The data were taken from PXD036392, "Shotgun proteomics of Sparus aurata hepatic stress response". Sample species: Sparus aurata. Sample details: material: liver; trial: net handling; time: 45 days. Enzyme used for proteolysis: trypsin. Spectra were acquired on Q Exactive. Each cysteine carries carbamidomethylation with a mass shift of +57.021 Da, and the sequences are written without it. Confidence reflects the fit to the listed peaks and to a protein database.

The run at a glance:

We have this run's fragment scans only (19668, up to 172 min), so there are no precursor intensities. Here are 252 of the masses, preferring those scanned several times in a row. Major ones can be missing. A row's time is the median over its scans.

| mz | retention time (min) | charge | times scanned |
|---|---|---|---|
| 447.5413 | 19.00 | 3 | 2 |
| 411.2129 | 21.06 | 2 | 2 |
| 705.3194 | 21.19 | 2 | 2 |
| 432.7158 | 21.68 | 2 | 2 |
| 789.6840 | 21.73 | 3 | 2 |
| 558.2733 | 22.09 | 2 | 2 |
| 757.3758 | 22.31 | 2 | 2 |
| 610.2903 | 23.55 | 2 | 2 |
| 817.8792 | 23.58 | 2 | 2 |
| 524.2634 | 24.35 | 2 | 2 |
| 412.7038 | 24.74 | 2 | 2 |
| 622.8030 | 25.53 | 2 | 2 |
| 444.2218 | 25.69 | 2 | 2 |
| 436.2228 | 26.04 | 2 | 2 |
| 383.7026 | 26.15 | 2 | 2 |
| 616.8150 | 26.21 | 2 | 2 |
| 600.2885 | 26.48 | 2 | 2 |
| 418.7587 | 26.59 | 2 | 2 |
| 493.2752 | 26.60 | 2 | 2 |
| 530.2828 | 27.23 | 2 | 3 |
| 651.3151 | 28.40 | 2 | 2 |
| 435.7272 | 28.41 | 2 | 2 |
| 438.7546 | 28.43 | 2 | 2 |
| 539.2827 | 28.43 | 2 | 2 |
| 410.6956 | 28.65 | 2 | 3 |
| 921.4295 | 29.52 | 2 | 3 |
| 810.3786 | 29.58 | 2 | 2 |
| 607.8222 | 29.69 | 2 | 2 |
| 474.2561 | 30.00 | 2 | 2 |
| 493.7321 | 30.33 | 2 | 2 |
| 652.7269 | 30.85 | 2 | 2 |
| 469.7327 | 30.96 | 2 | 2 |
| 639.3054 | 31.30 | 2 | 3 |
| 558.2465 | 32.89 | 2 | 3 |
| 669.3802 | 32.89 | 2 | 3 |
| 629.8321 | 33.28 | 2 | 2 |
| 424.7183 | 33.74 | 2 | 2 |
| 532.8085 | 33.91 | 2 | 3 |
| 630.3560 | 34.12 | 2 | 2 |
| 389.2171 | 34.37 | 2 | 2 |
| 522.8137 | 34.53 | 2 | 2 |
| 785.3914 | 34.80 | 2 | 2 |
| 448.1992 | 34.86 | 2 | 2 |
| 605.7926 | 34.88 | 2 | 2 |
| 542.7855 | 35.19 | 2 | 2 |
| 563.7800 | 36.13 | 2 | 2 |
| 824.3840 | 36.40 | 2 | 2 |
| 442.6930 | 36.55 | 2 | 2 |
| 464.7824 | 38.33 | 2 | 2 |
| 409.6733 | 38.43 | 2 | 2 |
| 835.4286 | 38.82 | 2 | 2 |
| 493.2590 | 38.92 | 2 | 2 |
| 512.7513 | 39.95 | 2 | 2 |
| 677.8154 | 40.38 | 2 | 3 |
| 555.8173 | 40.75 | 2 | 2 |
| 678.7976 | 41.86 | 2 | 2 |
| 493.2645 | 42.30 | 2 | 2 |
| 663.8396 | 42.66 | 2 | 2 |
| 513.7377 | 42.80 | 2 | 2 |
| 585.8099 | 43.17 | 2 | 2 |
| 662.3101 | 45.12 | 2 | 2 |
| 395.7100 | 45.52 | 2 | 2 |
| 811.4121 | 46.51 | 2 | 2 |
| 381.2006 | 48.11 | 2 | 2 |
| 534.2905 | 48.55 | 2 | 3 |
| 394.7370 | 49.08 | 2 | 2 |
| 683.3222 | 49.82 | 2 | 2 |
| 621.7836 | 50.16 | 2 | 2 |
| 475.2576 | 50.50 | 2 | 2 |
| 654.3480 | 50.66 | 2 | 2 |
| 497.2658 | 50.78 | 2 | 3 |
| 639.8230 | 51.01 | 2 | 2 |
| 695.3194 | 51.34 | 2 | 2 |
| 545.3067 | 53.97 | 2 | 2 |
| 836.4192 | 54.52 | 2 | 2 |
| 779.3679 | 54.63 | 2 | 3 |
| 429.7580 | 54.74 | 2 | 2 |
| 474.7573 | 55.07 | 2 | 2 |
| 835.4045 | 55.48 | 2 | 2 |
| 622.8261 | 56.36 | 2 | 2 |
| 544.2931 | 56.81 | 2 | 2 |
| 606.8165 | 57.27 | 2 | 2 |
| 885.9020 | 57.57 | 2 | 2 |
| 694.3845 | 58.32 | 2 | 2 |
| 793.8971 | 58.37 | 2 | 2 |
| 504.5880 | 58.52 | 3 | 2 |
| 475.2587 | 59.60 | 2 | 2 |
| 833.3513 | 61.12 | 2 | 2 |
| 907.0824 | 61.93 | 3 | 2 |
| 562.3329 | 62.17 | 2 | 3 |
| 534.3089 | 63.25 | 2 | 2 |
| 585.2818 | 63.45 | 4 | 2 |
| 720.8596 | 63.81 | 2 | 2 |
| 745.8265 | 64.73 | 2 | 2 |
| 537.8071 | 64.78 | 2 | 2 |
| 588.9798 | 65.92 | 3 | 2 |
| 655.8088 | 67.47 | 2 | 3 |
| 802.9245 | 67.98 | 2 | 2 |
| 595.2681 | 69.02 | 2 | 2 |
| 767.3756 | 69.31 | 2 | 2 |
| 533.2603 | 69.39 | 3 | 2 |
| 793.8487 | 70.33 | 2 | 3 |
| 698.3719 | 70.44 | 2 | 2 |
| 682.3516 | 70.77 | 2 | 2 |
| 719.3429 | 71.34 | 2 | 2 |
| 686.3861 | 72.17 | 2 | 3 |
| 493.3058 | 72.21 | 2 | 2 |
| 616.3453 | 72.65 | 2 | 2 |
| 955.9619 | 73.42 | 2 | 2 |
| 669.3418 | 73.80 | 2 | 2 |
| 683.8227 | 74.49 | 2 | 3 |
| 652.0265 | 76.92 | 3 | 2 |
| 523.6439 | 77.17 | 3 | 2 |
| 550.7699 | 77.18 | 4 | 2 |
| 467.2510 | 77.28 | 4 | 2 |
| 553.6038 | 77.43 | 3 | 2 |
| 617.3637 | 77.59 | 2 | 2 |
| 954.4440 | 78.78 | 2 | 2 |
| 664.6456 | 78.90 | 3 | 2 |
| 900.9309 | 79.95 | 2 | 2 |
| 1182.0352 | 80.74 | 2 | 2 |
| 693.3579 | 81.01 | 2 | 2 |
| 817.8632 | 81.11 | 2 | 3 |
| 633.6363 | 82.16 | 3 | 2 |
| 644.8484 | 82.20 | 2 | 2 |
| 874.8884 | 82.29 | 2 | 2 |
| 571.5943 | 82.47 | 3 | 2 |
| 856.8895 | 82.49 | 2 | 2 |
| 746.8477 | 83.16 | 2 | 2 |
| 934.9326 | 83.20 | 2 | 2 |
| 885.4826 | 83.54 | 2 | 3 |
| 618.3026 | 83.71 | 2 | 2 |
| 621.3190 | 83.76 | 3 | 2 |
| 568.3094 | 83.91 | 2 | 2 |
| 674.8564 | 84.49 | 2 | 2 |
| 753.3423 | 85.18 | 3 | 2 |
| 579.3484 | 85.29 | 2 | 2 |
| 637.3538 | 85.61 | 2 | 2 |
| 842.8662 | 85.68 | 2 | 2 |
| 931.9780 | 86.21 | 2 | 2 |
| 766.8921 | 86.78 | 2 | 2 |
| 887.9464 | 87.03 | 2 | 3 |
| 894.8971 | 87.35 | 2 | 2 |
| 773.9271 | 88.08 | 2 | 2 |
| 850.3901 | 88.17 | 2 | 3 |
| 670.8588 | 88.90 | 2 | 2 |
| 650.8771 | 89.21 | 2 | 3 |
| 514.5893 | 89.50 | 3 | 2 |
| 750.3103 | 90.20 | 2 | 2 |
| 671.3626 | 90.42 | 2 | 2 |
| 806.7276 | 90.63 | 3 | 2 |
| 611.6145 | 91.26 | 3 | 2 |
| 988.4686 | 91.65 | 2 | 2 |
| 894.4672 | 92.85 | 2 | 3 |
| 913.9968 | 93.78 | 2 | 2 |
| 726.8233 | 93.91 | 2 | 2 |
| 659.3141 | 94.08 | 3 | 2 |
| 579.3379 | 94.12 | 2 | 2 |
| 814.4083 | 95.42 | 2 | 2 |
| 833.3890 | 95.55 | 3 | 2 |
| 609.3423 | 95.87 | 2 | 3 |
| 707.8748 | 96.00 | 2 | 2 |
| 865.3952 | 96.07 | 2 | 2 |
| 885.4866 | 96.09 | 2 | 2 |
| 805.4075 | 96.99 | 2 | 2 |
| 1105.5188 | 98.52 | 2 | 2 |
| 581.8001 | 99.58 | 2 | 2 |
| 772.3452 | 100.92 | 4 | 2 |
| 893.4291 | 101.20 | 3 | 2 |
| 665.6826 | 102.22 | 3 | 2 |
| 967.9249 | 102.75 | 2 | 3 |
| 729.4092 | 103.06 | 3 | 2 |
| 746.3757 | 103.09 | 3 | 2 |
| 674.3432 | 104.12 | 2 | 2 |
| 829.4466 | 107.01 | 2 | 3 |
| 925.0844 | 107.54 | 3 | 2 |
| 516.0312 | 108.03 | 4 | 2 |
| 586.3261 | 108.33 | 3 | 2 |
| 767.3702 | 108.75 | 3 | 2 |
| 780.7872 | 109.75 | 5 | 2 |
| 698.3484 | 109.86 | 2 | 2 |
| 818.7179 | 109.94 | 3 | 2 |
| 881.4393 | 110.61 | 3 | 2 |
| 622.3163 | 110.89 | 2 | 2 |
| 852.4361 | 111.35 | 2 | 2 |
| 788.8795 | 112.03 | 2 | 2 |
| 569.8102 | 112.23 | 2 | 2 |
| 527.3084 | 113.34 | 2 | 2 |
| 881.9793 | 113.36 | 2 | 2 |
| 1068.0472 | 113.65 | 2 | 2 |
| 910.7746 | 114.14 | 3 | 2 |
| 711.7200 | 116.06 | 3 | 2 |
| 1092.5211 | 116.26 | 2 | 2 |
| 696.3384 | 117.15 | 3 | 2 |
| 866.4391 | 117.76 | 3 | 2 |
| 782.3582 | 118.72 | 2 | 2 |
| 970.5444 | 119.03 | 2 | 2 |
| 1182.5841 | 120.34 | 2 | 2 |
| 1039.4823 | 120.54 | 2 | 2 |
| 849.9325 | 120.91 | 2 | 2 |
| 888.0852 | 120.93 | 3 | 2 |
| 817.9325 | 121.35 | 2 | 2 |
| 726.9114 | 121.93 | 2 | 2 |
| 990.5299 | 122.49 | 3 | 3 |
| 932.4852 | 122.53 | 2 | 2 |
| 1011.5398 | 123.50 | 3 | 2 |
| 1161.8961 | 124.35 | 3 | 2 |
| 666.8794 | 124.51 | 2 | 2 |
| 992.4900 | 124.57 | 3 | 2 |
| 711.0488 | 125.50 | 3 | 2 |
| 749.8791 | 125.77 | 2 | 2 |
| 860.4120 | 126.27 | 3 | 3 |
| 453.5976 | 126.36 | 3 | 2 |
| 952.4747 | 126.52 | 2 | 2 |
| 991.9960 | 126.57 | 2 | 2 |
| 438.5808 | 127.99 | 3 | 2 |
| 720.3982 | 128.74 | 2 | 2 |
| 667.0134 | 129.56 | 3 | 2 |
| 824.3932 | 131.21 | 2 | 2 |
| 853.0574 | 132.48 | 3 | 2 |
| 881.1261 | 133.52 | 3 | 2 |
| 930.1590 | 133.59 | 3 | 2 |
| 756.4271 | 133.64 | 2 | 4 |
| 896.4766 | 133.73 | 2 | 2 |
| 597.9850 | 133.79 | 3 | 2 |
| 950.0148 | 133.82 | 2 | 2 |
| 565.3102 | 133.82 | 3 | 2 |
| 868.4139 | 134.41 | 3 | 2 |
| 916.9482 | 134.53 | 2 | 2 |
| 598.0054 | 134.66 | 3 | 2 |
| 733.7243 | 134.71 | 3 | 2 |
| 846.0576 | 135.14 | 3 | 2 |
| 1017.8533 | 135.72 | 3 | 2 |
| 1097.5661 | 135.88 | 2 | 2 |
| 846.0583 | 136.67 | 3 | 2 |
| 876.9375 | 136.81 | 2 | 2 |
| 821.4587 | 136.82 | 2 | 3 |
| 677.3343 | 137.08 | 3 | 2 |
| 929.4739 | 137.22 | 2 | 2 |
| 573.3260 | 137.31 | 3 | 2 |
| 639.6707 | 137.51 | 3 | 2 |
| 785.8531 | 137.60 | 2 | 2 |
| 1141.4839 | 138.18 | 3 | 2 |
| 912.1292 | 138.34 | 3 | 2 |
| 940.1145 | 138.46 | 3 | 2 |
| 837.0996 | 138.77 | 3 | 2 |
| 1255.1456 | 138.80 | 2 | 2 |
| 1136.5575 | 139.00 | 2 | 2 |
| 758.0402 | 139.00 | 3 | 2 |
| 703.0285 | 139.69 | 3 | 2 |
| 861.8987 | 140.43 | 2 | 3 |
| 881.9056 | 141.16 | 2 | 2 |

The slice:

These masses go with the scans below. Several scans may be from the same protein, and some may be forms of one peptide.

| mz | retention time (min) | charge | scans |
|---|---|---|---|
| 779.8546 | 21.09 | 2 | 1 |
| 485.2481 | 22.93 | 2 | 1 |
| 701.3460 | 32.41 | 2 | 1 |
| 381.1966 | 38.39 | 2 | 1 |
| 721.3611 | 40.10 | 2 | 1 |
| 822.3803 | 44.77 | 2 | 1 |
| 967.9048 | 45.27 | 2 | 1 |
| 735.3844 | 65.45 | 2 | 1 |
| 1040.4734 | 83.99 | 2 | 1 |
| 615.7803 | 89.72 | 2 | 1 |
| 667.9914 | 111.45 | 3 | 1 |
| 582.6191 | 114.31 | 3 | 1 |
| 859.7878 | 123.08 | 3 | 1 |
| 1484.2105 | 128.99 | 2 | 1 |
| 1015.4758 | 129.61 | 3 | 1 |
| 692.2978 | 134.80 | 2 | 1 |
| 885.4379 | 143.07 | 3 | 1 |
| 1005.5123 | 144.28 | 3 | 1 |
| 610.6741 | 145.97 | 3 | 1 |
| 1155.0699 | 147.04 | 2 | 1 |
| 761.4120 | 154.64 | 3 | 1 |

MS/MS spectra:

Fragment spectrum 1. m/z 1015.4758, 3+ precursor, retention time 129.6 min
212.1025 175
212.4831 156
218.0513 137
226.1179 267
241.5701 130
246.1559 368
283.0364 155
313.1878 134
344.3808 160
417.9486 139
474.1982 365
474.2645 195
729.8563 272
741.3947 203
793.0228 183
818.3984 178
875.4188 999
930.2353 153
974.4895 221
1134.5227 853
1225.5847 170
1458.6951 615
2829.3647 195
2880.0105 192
Ion assignments: {"246.1559": "y2 +AR", "474.2645": "y4 +VE", "818.3984": "y7 +SQE", "875.4188": "y8 +G", "974.4895": "y9 +V", "1134.5227": "y10 +C", "1458.6951": "y14", "729.8563": "y14++", "313.1878": "b3 +LAQ", "741.3947": "b6 +EWL", "212.1025": "int. PN", "226.1179": "int. PAG", "474.1982": "int. PNFD"}
Peptide matches:
1) LAQEWLGEDAPNFDPAGVCVGSQEVEAR (0.90)
Protein: Nicotinate-nucleotide pyrophosphorylase [carboxylating] (QPRT, A0A671TKI3)

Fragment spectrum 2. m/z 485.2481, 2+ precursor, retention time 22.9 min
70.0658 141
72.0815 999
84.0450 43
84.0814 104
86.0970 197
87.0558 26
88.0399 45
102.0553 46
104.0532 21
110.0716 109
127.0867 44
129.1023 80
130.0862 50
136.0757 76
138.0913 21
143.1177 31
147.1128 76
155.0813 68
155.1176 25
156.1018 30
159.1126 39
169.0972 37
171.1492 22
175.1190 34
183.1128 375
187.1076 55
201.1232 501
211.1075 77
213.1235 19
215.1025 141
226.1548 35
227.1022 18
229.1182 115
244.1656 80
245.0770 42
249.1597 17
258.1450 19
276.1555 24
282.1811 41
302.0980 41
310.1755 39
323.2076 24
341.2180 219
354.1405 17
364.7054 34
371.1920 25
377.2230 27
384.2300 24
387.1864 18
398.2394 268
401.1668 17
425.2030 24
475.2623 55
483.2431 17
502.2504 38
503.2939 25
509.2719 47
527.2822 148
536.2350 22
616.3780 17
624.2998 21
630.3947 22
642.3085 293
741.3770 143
Ion assignments: {"147.1128": "y1 +K", "244.1656": "y2 +P", "341.2180": "y3 +P", "398.2394": "y4 +G", "527.2822": "y5 +E", "642.3085": "y6 +D", "741.3770": "y7 +V", "371.1920": "y7++", "229.1182": "b2 +EV", "129.1023": "y1-H2O", "130.0862": "y1-NH3", "226.1548": "y2-H2O", "323.2076": "y3-H2O", "509.2719": "y5-H2O", "624.2998": "y6-H2O", "211.1075": "b2-H2O", "310.1755": "b3-H2O", "425.2030": "b4-H2O", "102.0553": "a1", "201.1232": "a2", "127.0867": "int. GP-CO", "155.0813": "int. GP", "187.1076": "int. VD-CO", "215.1025": "int. VD", "245.0770": "int. DE", "302.0980": "int. DEG", "401.1668": "int. VDEG", "70.0658": "P immonium", "72.0815": "V immonium", "84.0450": "E-H2O immonium", "84.0814": "K-NH3 immonium", "88.0399": "D immonium"}
Peptide matches:
1) EVVDEGPPK (0.99)
Protein: peptidylprolyl isomerase (FKBP3, A0A671YNT9)

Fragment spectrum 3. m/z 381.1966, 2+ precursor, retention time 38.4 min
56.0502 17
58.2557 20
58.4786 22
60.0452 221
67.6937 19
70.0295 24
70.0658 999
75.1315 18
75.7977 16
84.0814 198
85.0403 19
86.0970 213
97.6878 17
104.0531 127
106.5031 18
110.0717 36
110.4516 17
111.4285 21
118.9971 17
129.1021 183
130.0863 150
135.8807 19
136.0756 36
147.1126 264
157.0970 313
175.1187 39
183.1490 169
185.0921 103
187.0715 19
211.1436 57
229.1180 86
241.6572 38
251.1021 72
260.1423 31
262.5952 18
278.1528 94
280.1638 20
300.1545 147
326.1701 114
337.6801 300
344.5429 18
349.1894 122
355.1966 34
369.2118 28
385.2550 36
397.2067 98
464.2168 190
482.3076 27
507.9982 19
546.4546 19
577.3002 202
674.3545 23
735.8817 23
Ion assignments: {"147.1126": "y1 +K", "278.1528": "y2 +M", "349.1894": "y3 +A", "464.2168": "y4 +D", "577.3002": "y5 +L", "674.3545": "y6 +P", "337.6801": "y6++", "185.0921": "b2 +SP", "129.1021": "y1-H2O", "130.0863": "y1-NH3", "260.1423": "y2-H2O", "280.1638": "b3-H2O", "60.0452": "a1", "157.0970": "a2", "183.1490": "int. PL-CO", "187.0715": "int. DA", "211.1436": "int. PL", "229.1180": "int. LD", "300.1545": "int. LDA", "326.1701": "int. PLD", "397.2067": "int. PLDA", "70.0658": "P immonium", "84.0814": "K-NH3 immonium", "86.0970": "L/I immonium", "104.0531": "M immonium"}
Peptide matches:
1) SPLDAMK (0.99)
Protein: Methanethiol oxidase (SELENBP1, A0A671U4Y0)

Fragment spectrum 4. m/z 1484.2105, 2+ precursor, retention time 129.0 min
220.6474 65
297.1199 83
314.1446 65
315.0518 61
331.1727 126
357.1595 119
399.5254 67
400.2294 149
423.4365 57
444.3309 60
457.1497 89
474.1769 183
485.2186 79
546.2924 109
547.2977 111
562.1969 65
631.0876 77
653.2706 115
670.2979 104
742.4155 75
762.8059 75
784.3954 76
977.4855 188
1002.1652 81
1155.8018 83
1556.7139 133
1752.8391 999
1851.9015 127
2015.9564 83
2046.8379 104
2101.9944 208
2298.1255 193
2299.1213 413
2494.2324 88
Ion assignments: {"400.2294": "y3 +PQR", "547.2977": "y4 +F", "977.4855": "y8", "1556.7139": "y14", "1752.8391": "y16 +PV", "1851.9015": "y17 +V", "2101.9944": "y19 +SY", "2298.1255": "y21 +PV", "2494.2324": "y23 +PV", "314.1446": "b3 +ANQ", "474.1769": "b4 +C", "670.2979": "b6 +PV", "297.1199": "b3-NH3", "457.1497": "b4-NH3", "653.2706": "b6-NH3", "357.1595": "int. CPV", "485.2186": "int. QCPV", "546.2924": "int. PVSYV", "2299.1213": "y21 13C"}
Peptide matches:
1) ANQCPVPVSYVPVSFSGNSPTMTFPQR (0.90)
Protein: UDP-glucuronosyltransferase (UGT1A1, A0A671XNX3)

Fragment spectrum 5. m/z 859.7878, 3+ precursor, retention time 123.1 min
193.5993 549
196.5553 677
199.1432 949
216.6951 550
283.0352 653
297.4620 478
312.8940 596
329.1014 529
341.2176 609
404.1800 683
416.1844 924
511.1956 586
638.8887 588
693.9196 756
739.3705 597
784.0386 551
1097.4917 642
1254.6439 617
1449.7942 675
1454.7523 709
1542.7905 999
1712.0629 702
Ion assignments: {"1254.6439": "y12", "1454.7523": "y14 +SL", "199.1432": "b2 +VV"}
Peptide matches:
1) VVLGAPDEAALSSLSENLTQAGVAHK (0.60)
Protein: peptidyl-tRNA hydrolase (PTRHD1, A0A671V449), if the peptide is right

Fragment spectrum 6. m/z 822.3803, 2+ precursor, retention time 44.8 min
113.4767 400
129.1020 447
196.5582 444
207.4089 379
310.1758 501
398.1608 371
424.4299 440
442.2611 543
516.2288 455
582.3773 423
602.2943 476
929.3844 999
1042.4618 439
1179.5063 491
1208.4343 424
Ion assignments: {"310.1758": "y2 +YK", "929.3844": "y9", "1042.4618": "y10 +I", "1179.5063": "y11 +H", "602.2943": "b5", "129.1020": "y1-H2O"}
Peptide matches:
1) SLYTHISGDTSGDYK (0.90)
Protein: Annexin (ANXA11, A0A671XPV3)

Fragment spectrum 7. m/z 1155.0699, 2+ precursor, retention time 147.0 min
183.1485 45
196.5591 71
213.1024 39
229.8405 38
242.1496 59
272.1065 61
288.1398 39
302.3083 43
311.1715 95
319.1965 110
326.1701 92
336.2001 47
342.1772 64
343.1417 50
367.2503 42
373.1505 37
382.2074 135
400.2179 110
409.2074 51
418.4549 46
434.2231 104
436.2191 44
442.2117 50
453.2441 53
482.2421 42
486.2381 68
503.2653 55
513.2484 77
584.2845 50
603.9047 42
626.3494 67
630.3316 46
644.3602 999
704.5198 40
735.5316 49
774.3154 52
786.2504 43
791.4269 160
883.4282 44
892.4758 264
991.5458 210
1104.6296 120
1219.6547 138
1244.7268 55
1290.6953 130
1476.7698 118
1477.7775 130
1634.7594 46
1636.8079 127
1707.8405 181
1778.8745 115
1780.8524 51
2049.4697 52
Ion assignments: {"319.1965": "y3 +TAK", "434.2231": "y4 +D", "644.3602": "y6 +PL", "791.4269": "y7 +F", "892.4758": "y8 +T", "991.5458": "y9 +V", "1104.6296": "y10 +I", "1219.6547": "y11 +D", "1290.6953": "y12 +A", "1476.7698": "y13 +W", "1636.8079": "y14 +C", "1707.8405": "y15 +A", "1778.8745": "y16 +A", "626.3494": "y6-H2O", "272.1065": "b3-H2O", "343.1417": "b4-H2O", "513.2484": "b6-H2O", "584.2845": "b7-H2O", "242.1496": "int. AGL", "326.1701": "int. PLD", "373.1505": "int. WAD", "1477.7775": "y13 13C"}
Peptide matches:
1) MASAGLAACWADIVTFPLDTAK (0.99)
Protein: Dicarboxylate carrier UCP2 (UCP1, A0A671VW90)

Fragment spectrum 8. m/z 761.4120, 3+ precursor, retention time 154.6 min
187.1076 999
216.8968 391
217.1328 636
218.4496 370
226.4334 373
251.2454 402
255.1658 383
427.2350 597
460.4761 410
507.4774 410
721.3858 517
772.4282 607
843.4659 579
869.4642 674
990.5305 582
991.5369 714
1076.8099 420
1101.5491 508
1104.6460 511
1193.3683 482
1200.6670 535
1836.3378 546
Ion assignments: {"843.4659": "y8", "990.5305": "y9 +F", "1200.6670": "y11 +PL", "772.4282": "b7", "187.1076": "a2", "991.5369": "y9 13C"}
Peptide matches:
1) DVPFSIIYFPLFANLNNLGK (0.60)
Protein: Mitochondrial glutamate carrier 1 (slc25a22a, A0A671WQK7), if the peptide is right

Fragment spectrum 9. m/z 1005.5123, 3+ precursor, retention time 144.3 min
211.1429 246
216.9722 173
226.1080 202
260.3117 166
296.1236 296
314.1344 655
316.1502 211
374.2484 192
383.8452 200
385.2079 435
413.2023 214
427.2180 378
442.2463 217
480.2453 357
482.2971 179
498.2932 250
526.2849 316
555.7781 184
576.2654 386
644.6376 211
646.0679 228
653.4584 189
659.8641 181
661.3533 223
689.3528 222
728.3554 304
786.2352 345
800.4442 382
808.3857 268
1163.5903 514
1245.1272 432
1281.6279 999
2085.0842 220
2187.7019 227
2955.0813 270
Ion assignments: {"480.2453": "y4", "728.3554": "y6 +FT", "1281.6279": "y11", "1163.5903": "y20++", "1245.1272": "y21++ +Y", "211.1429": "b2 +LP", "427.2180": "b4 +TD", "526.2849": "b5 +V", "689.3528": "b6 +Y", "316.1502": "y3-NH3", "498.2932": "a5", "661.3533": "a6", "296.1236": "int. PTD-H2O", "314.1344": "int. PTD", "413.2023": "int. PTDV", "576.2654": "int. PTDVY"}
Peptide matches:
1) LPTDVYPVNYGLCLKPDLIDFTFEGK (0.90)
Protein: Aminopeptidase (NPEPPS, A0A671TTU8)

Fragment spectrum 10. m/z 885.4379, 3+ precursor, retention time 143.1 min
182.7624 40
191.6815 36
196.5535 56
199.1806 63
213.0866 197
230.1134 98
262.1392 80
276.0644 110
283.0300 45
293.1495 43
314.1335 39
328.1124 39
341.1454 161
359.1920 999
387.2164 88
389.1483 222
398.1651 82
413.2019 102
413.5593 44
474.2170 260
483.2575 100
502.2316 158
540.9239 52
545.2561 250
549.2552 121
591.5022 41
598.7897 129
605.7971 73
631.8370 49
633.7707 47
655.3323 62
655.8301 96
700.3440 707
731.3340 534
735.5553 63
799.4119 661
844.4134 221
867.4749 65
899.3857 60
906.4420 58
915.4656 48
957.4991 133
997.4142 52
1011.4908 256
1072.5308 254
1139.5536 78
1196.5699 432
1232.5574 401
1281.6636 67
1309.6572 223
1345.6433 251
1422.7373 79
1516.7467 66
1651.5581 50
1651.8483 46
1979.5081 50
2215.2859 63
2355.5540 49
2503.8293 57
Ion assignments: {"262.1392": "y2 +DK", "359.1920": "y3 +P", "474.2170": "y4 +D", "545.2561": "y5 +A", "731.3340": "y6 +W", "844.4134": "y7 +L", "957.4991": "y8 +L", "1072.5308": "y9 +D", "1232.5574": "y10 +C", "1345.6433": "y11 +L", "387.2164": "b3 +VMR", "700.3440": "b6 +PTD", "799.4119": "b7 +V", "1011.4908": "b9 +PD", "1139.5536": "b10 +Q", "1196.5699": "b11 +G", "598.7897": "b11++", "1309.6572": "b12 +L", "655.3323": "b12++", "1422.7373": "b13 +L", "1281.6636": "a12", "213.0866": "int. PD", "276.0644": "int. CD", "314.1335": "int. PTD", "328.1124": "int. DPD", "341.1454": "int. PDQ", "389.1483": "int. LCD", "398.1651": "int. PDQG", "413.2019": "int. PTDV", "502.2316": "int. LLCD", "655.8301": "b12++ 13C"}
Peptide matches:
1) VMRPTDVPDQGLLCDLLWADPDK (0.99)
Protein: Serine/threonine-protein phosphatase (ppp1caa, A0A671Y8N4)

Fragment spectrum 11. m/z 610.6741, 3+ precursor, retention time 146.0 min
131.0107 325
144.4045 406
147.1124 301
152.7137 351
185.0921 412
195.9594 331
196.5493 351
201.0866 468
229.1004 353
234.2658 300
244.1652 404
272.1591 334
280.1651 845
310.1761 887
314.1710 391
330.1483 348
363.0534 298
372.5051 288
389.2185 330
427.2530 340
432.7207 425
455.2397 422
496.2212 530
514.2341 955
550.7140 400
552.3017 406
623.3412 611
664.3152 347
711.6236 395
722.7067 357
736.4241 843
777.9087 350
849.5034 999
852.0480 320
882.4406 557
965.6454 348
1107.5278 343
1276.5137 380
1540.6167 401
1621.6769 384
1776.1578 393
Ion assignments: {"147.1124": "y1 +K", "310.1761": "y2 +Y", "552.3017": "y4 +EI", "623.3412": "y5 +A", "736.4241": "y6 +L", "849.5034": "y7 +I", "185.0921": "b2 +PS", "514.2341": "b5 +PMT", "882.4406": "b9", "496.2212": "b5-H2O", "272.1591": "int. VTA", "314.1710": "int. LAE", "330.1483": "int. PMT", "427.2530": "int. ILAE"}
Peptide matches:
1) PSPMTPVTAVILAEIYK (0.99)
Protein: Aldehyde dehydrogenase 9 family, member A1a, tandem duplicate 1 (ALDH9A1, A0A671UY79)

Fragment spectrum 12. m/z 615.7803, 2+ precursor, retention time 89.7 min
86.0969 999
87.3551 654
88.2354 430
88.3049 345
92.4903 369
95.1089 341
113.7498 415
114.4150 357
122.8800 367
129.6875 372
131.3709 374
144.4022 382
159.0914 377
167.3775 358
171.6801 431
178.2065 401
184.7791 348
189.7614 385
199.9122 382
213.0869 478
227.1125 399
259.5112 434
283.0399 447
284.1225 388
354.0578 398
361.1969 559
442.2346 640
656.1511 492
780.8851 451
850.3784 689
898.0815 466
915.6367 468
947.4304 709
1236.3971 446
Ion assignments: {"361.1969": "y2 +WR", "850.3784": "y6", "947.4304": "y7 +P", "213.0869": "b2 +DP", "284.1225": "b3 +A", "159.0914": "W immonium"}
Peptide matches:
1) DPAPTSWDWR (0.90)
Protein: Cathepsin F (ctsf, A0A671YBA4)

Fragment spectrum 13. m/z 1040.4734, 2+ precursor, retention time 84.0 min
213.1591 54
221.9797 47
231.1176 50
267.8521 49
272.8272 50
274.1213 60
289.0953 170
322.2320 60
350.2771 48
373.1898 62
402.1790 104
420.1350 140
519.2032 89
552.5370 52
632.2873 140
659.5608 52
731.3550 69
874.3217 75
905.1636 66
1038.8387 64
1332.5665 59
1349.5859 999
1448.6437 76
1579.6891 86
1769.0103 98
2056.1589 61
Ion assignments: {"1349.5859": "y12", "1448.6437": "y13 +V", "1579.6891": "y14 +M", "213.1591": "b2 +VL", "373.1898": "b3 +C", "632.2873": "b5 +QM", "731.3550": "b6 +V", "1332.5665": "y12-NH3", "231.1176": "int. MV", "274.1213": "int. LC", "289.0953": "int. CQ", "402.1790": "int. LCQ", "420.1350": "int. CQM", "519.2032": "int. CQMV"}
Peptide matches:
1) VLCQMVPCGSEEVDESIK (0.90)
Protein: Aldehyde dehydrogenase 9 family, member A1a, tandem duplicate 1 (ALDH9A1, A0A671UY79)

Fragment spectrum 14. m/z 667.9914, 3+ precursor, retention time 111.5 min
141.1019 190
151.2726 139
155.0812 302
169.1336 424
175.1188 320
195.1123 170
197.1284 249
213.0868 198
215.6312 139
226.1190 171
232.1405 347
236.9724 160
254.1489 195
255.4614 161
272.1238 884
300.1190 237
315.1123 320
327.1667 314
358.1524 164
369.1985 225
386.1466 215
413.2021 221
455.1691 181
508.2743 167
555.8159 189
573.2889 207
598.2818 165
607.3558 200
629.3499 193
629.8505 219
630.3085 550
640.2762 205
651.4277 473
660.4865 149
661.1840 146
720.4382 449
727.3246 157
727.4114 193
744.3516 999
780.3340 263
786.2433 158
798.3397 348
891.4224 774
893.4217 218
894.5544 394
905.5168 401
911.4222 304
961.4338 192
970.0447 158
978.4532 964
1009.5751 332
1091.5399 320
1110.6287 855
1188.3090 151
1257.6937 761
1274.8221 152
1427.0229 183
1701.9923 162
Ion assignments: {"175.1188": "y1 +R", "232.1405": "y2 +G", "369.1985": "y3 +H", "573.2889": "y5 +GF", "630.3085": "y6 +G", "744.3516": "y7 +N", "891.4224": "y8 +F", "978.4532": "y9 +S", "1091.5399": "y10 +L", "226.1190": "b3 +APG", "386.1466": "b4 +C", "798.3397": "b8", "911.4222": "b9 +I", "727.3246": "y7-NH3", "961.4338": "y9-NH3", "780.3340": "b8-H2O", "893.4217": "b9-H2O", "141.1019": "a2", "358.1524": "a4", "315.1123": "int. PGC", "413.2021": "int. PDLS", "640.2762": "int. PGCPDL"}
Peptide matches:
1) APGCPDLSILSFNGGFHGR (0.99)
Protein: 4-aminobutyrate aminotransferase, mitochondrial (ABAT, A0A671UYV3)

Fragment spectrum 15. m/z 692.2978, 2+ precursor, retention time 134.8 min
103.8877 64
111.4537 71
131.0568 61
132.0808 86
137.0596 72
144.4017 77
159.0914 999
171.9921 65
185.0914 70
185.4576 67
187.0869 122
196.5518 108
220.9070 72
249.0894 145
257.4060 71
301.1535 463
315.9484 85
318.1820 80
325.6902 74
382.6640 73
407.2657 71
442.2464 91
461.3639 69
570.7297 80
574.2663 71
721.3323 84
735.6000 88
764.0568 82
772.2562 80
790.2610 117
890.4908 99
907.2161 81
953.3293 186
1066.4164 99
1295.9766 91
Ion assignments: {"318.1820": "y2 +WL", "953.3293": "b9", "1066.4164": "b10 +I", "159.0914": "W immonium"}
Peptide matches:
1) YPGGDCTSDIWL (0.60)
Protein: Methanethiol oxidase (SELENBP1, A0A671U4Y0), if the peptide is right

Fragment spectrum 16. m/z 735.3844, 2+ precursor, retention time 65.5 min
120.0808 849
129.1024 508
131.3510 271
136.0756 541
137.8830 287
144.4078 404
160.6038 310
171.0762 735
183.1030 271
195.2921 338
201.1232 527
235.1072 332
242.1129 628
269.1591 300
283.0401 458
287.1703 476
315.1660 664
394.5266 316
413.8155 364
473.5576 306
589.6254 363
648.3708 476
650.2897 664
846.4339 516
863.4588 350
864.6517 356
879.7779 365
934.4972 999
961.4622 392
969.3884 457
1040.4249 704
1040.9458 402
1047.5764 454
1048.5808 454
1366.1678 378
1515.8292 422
Ion assignments: no assignments
Peptide matches: unidentified

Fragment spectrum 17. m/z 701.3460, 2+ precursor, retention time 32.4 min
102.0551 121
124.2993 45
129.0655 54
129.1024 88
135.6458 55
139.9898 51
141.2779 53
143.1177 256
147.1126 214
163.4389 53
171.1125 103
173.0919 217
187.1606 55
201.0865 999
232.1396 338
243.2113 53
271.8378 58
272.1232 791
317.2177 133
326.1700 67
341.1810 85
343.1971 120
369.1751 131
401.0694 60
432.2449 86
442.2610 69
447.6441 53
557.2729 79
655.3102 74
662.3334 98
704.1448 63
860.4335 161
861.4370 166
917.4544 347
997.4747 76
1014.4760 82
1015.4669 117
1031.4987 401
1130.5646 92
Ion assignments: {"147.1126": "y1 +K", "317.2177": "y3 +GL", "432.2449": "y4 +D", "662.3334": "y6 +TE", "860.4335": "y8 +PT", "917.4544": "y9 +G", "1031.4987": "y10 +N", "1130.5646": "y11 +V", "201.0865": "b2 +AE", "272.1232": "b3 +A", "129.1024": "y1-H2O", "1014.4760": "y10-NH3", "557.2729": "y11-NH3++", "173.0919": "a2", "143.1177": "int. AV-CO", "171.1125": "int. AV", "102.0551": "E immonium", "861.4370": "y8 13C"}
Peptide matches:
1) AEAVNGPTTEDGLK (0.99)
Protein: Phospholipase B-like (PLBD1, A0A671V976)

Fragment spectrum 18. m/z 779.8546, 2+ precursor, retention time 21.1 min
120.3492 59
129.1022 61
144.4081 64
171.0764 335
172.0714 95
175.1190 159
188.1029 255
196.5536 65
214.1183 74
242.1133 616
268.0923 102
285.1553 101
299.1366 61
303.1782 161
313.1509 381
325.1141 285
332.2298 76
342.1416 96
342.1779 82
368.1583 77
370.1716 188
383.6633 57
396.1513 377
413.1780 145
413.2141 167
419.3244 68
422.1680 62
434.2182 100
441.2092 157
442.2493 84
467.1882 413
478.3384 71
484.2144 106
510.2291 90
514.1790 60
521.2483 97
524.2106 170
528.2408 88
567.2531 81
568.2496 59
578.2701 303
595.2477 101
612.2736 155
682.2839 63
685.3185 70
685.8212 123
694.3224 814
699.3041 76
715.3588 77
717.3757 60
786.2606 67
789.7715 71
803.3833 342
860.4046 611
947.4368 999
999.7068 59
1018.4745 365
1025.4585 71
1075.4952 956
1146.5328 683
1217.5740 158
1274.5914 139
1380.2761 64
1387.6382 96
Ion assignments: {"175.1190": "y1 +R", "303.1782": "y3 +GA", "434.2182": "y4 +M", "521.2483": "y5 +S", "578.2701": "y6 +G", "803.3833": "y8 +PQ", "860.4046": "y9 +G", "947.4368": "y10 +S", "1018.4745": "y11 +A", "1075.4952": "y12 +G", "1146.5328": "y13 +A", "1217.5740": "y14 +A", "1274.5914": "y15 +G", "1387.6382": "y16 +P(+15.99)", "694.3224": "y16++", "172.0714": "b2 +GN", "342.1416": "b4 +P(+15.99)G", "413.1780": "b5 +A", "484.2144": "b6 +A", "612.2736": "b8 +GA", "699.3041": "b9 +S", "685.3185": "y16-H2O++", "268.0923": "b3-NH3", "325.1141": "b4-NH3", "396.1513": "b5-NH3", "467.1882": "b6-NH3", "524.2106": "b7-NH3", "595.2477": "b8-NH3", "682.2839": "b9-NH3", "171.0764": "int. P(+15.99)G", "242.1133": "int. P(+15.99)GA", "313.1509": "int. P(+15.99)GAA", "370.1716": "int. SGPQ", "441.2092": "int. P(+15.99)GAAGA"}
Peptide matches:
1) GNP(+15.99)GAAGASGPQGSMGAR (0.85)
Protein: Collagen, type I, alpha 2 (COL1A2, A0A671TPX8)

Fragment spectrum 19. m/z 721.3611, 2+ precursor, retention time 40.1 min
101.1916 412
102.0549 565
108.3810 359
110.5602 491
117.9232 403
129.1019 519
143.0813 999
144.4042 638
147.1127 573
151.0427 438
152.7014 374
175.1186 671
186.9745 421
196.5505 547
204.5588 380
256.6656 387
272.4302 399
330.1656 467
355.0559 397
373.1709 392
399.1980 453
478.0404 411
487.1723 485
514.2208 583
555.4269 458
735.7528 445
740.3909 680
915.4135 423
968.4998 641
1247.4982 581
Ion assignments: {"147.1127": "y1 +K", "399.1980": "y3 +HD", "514.2208": "y4 +D", "740.3909": "y6 +LL", "968.4998": "y8 +EV", "143.0813": "b2 +AA", "373.1709": "b4 +ET", "129.1019": "y1-H2O", "330.1656": "int. TEV", "102.0549": "E immonium"}
Peptide matches:
1) AAETTEVLLDHDK (0.99)
Protein: Arginine--tRNA ligase, cytoplasmic (RARS1, A0A671UBU0)

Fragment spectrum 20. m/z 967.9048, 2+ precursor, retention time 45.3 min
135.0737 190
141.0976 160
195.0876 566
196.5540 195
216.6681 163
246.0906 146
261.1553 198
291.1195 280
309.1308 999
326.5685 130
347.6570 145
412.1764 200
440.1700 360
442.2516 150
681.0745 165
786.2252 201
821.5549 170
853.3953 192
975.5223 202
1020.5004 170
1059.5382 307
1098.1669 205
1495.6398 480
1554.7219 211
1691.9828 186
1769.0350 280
Ion assignments: {"261.1553": "y2 +NK", "853.3953": "y7", "1495.6398": "y13", "195.0876": "b2 +GH", "309.1308": "b3 +N", "440.1700": "b4 +M", "291.1195": "b3-H2O", "412.1764": "a4", "246.0906": "int. NM"}
Peptide matches:
1) GHNMPSDEDVSTCMINK (0.90)
Protein: 4-aminobutyrate aminotransferase, mitochondrial (ABAT, A0A671UYV3)

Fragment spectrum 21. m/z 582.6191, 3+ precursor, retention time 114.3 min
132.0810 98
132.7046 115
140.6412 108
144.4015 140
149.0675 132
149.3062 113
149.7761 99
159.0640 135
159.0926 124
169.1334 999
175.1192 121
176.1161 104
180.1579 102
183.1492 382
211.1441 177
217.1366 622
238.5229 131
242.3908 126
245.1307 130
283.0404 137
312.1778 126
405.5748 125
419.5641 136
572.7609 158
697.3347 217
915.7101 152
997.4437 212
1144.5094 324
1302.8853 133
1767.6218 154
Ion assignments: {"175.1192": "y1 +R", "312.1778": "y2 +H", "697.3347": "y6", "997.4437": "y9 +GDQ", "1144.5094": "y10 +F", "572.7609": "y10++", "245.1307": "b2 +LM", "217.1366": "a2"}
Peptide matches:
1) LMFPLFGDQGDNVHR (0.90)
Protein: UDP-glucuronosyltransferase (UGT1A1, A0A671XNX3)

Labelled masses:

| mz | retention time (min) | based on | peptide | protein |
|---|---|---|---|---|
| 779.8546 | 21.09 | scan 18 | GNP(+15.99)GAAGASGPQGSMGAR | COL1A2 |
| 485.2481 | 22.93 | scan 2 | EVVDEGPPK | FKBP3 |
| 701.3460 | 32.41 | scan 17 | AEAVNGPTTEDGLK | PLBD1 |
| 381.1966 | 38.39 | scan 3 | SPLDAMK | SELENBP1 |
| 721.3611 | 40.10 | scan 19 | AAETTEVLLDHDK | RARS1 |
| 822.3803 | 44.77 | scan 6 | SLYTHISGDTSGDYK | ANXA11 |
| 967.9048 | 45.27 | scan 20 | GHNMPSDEDVSTCMINK | ABAT |
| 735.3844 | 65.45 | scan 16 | no label | - |
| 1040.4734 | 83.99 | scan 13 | VLCQMVPCGSEEVDESIK | ALDH9A1 |
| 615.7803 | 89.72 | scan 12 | DPAPTSWDWR | ctsf |
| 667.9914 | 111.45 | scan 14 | APGCPDLSILSFNGGFHGR | ABAT |
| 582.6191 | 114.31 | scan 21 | LMFPLFGDQGDNVHR | UGT1A1 |
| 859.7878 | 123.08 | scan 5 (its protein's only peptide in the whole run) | VVLGAPDEAALSSLSENLTQAGVAHK (uncertain) | PTRHD1, if the peptide is right (rests on one peptide) |
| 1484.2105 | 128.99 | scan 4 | ANQCPVPVSYVPVSFSGNSPTMTFPQR | UGT1A1 |
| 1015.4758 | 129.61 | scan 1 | LAQEWLGEDAPNFDPAGVCVGSQEVEAR | QPRT |
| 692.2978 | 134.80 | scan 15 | YPGGDCTSDIWL (uncertain) | SELENBP1, if the peptide is right |
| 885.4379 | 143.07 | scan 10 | VMRPTDVPDQGLLCDLLWADPDK | ppp1caa |
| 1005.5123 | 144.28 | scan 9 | LPTDVYPVNYGLCLKPDLIDFTFEGK | NPEPPS |
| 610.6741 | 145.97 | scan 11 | PSPMTPVTAVILAEIYK | ALDH9A1 |
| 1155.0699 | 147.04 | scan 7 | MASAGLAACWADIVTFPLDTAK | UCP1 |
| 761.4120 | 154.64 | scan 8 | DVPFSIIYFPLFANLNNLGK (uncertain) | slc25a22a, if the peptide is right |

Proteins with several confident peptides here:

- Scans 4 and 21: 2 peptides of UDP-glucuronosyltransferase (UGT1A1, A0A671XNX3). These scans cover residues 182-208 and 388-402 of its 528 residues.
- Scans 11 and 13: 2 peptides of Aldehyde dehydrogenase 9 family, member A1a, tandem duplicate 1 (ALDH9A1, A0A671UY79). These scans cover residues 173-190 and 315-331 of its 628 residues.
- Scans 14 and 20: 2 peptides of 4-aminobutyrate aminotransferase, mitochondrial (ABAT, A0A671UYV3). These scans cover residues 185-220 of its 512 residues.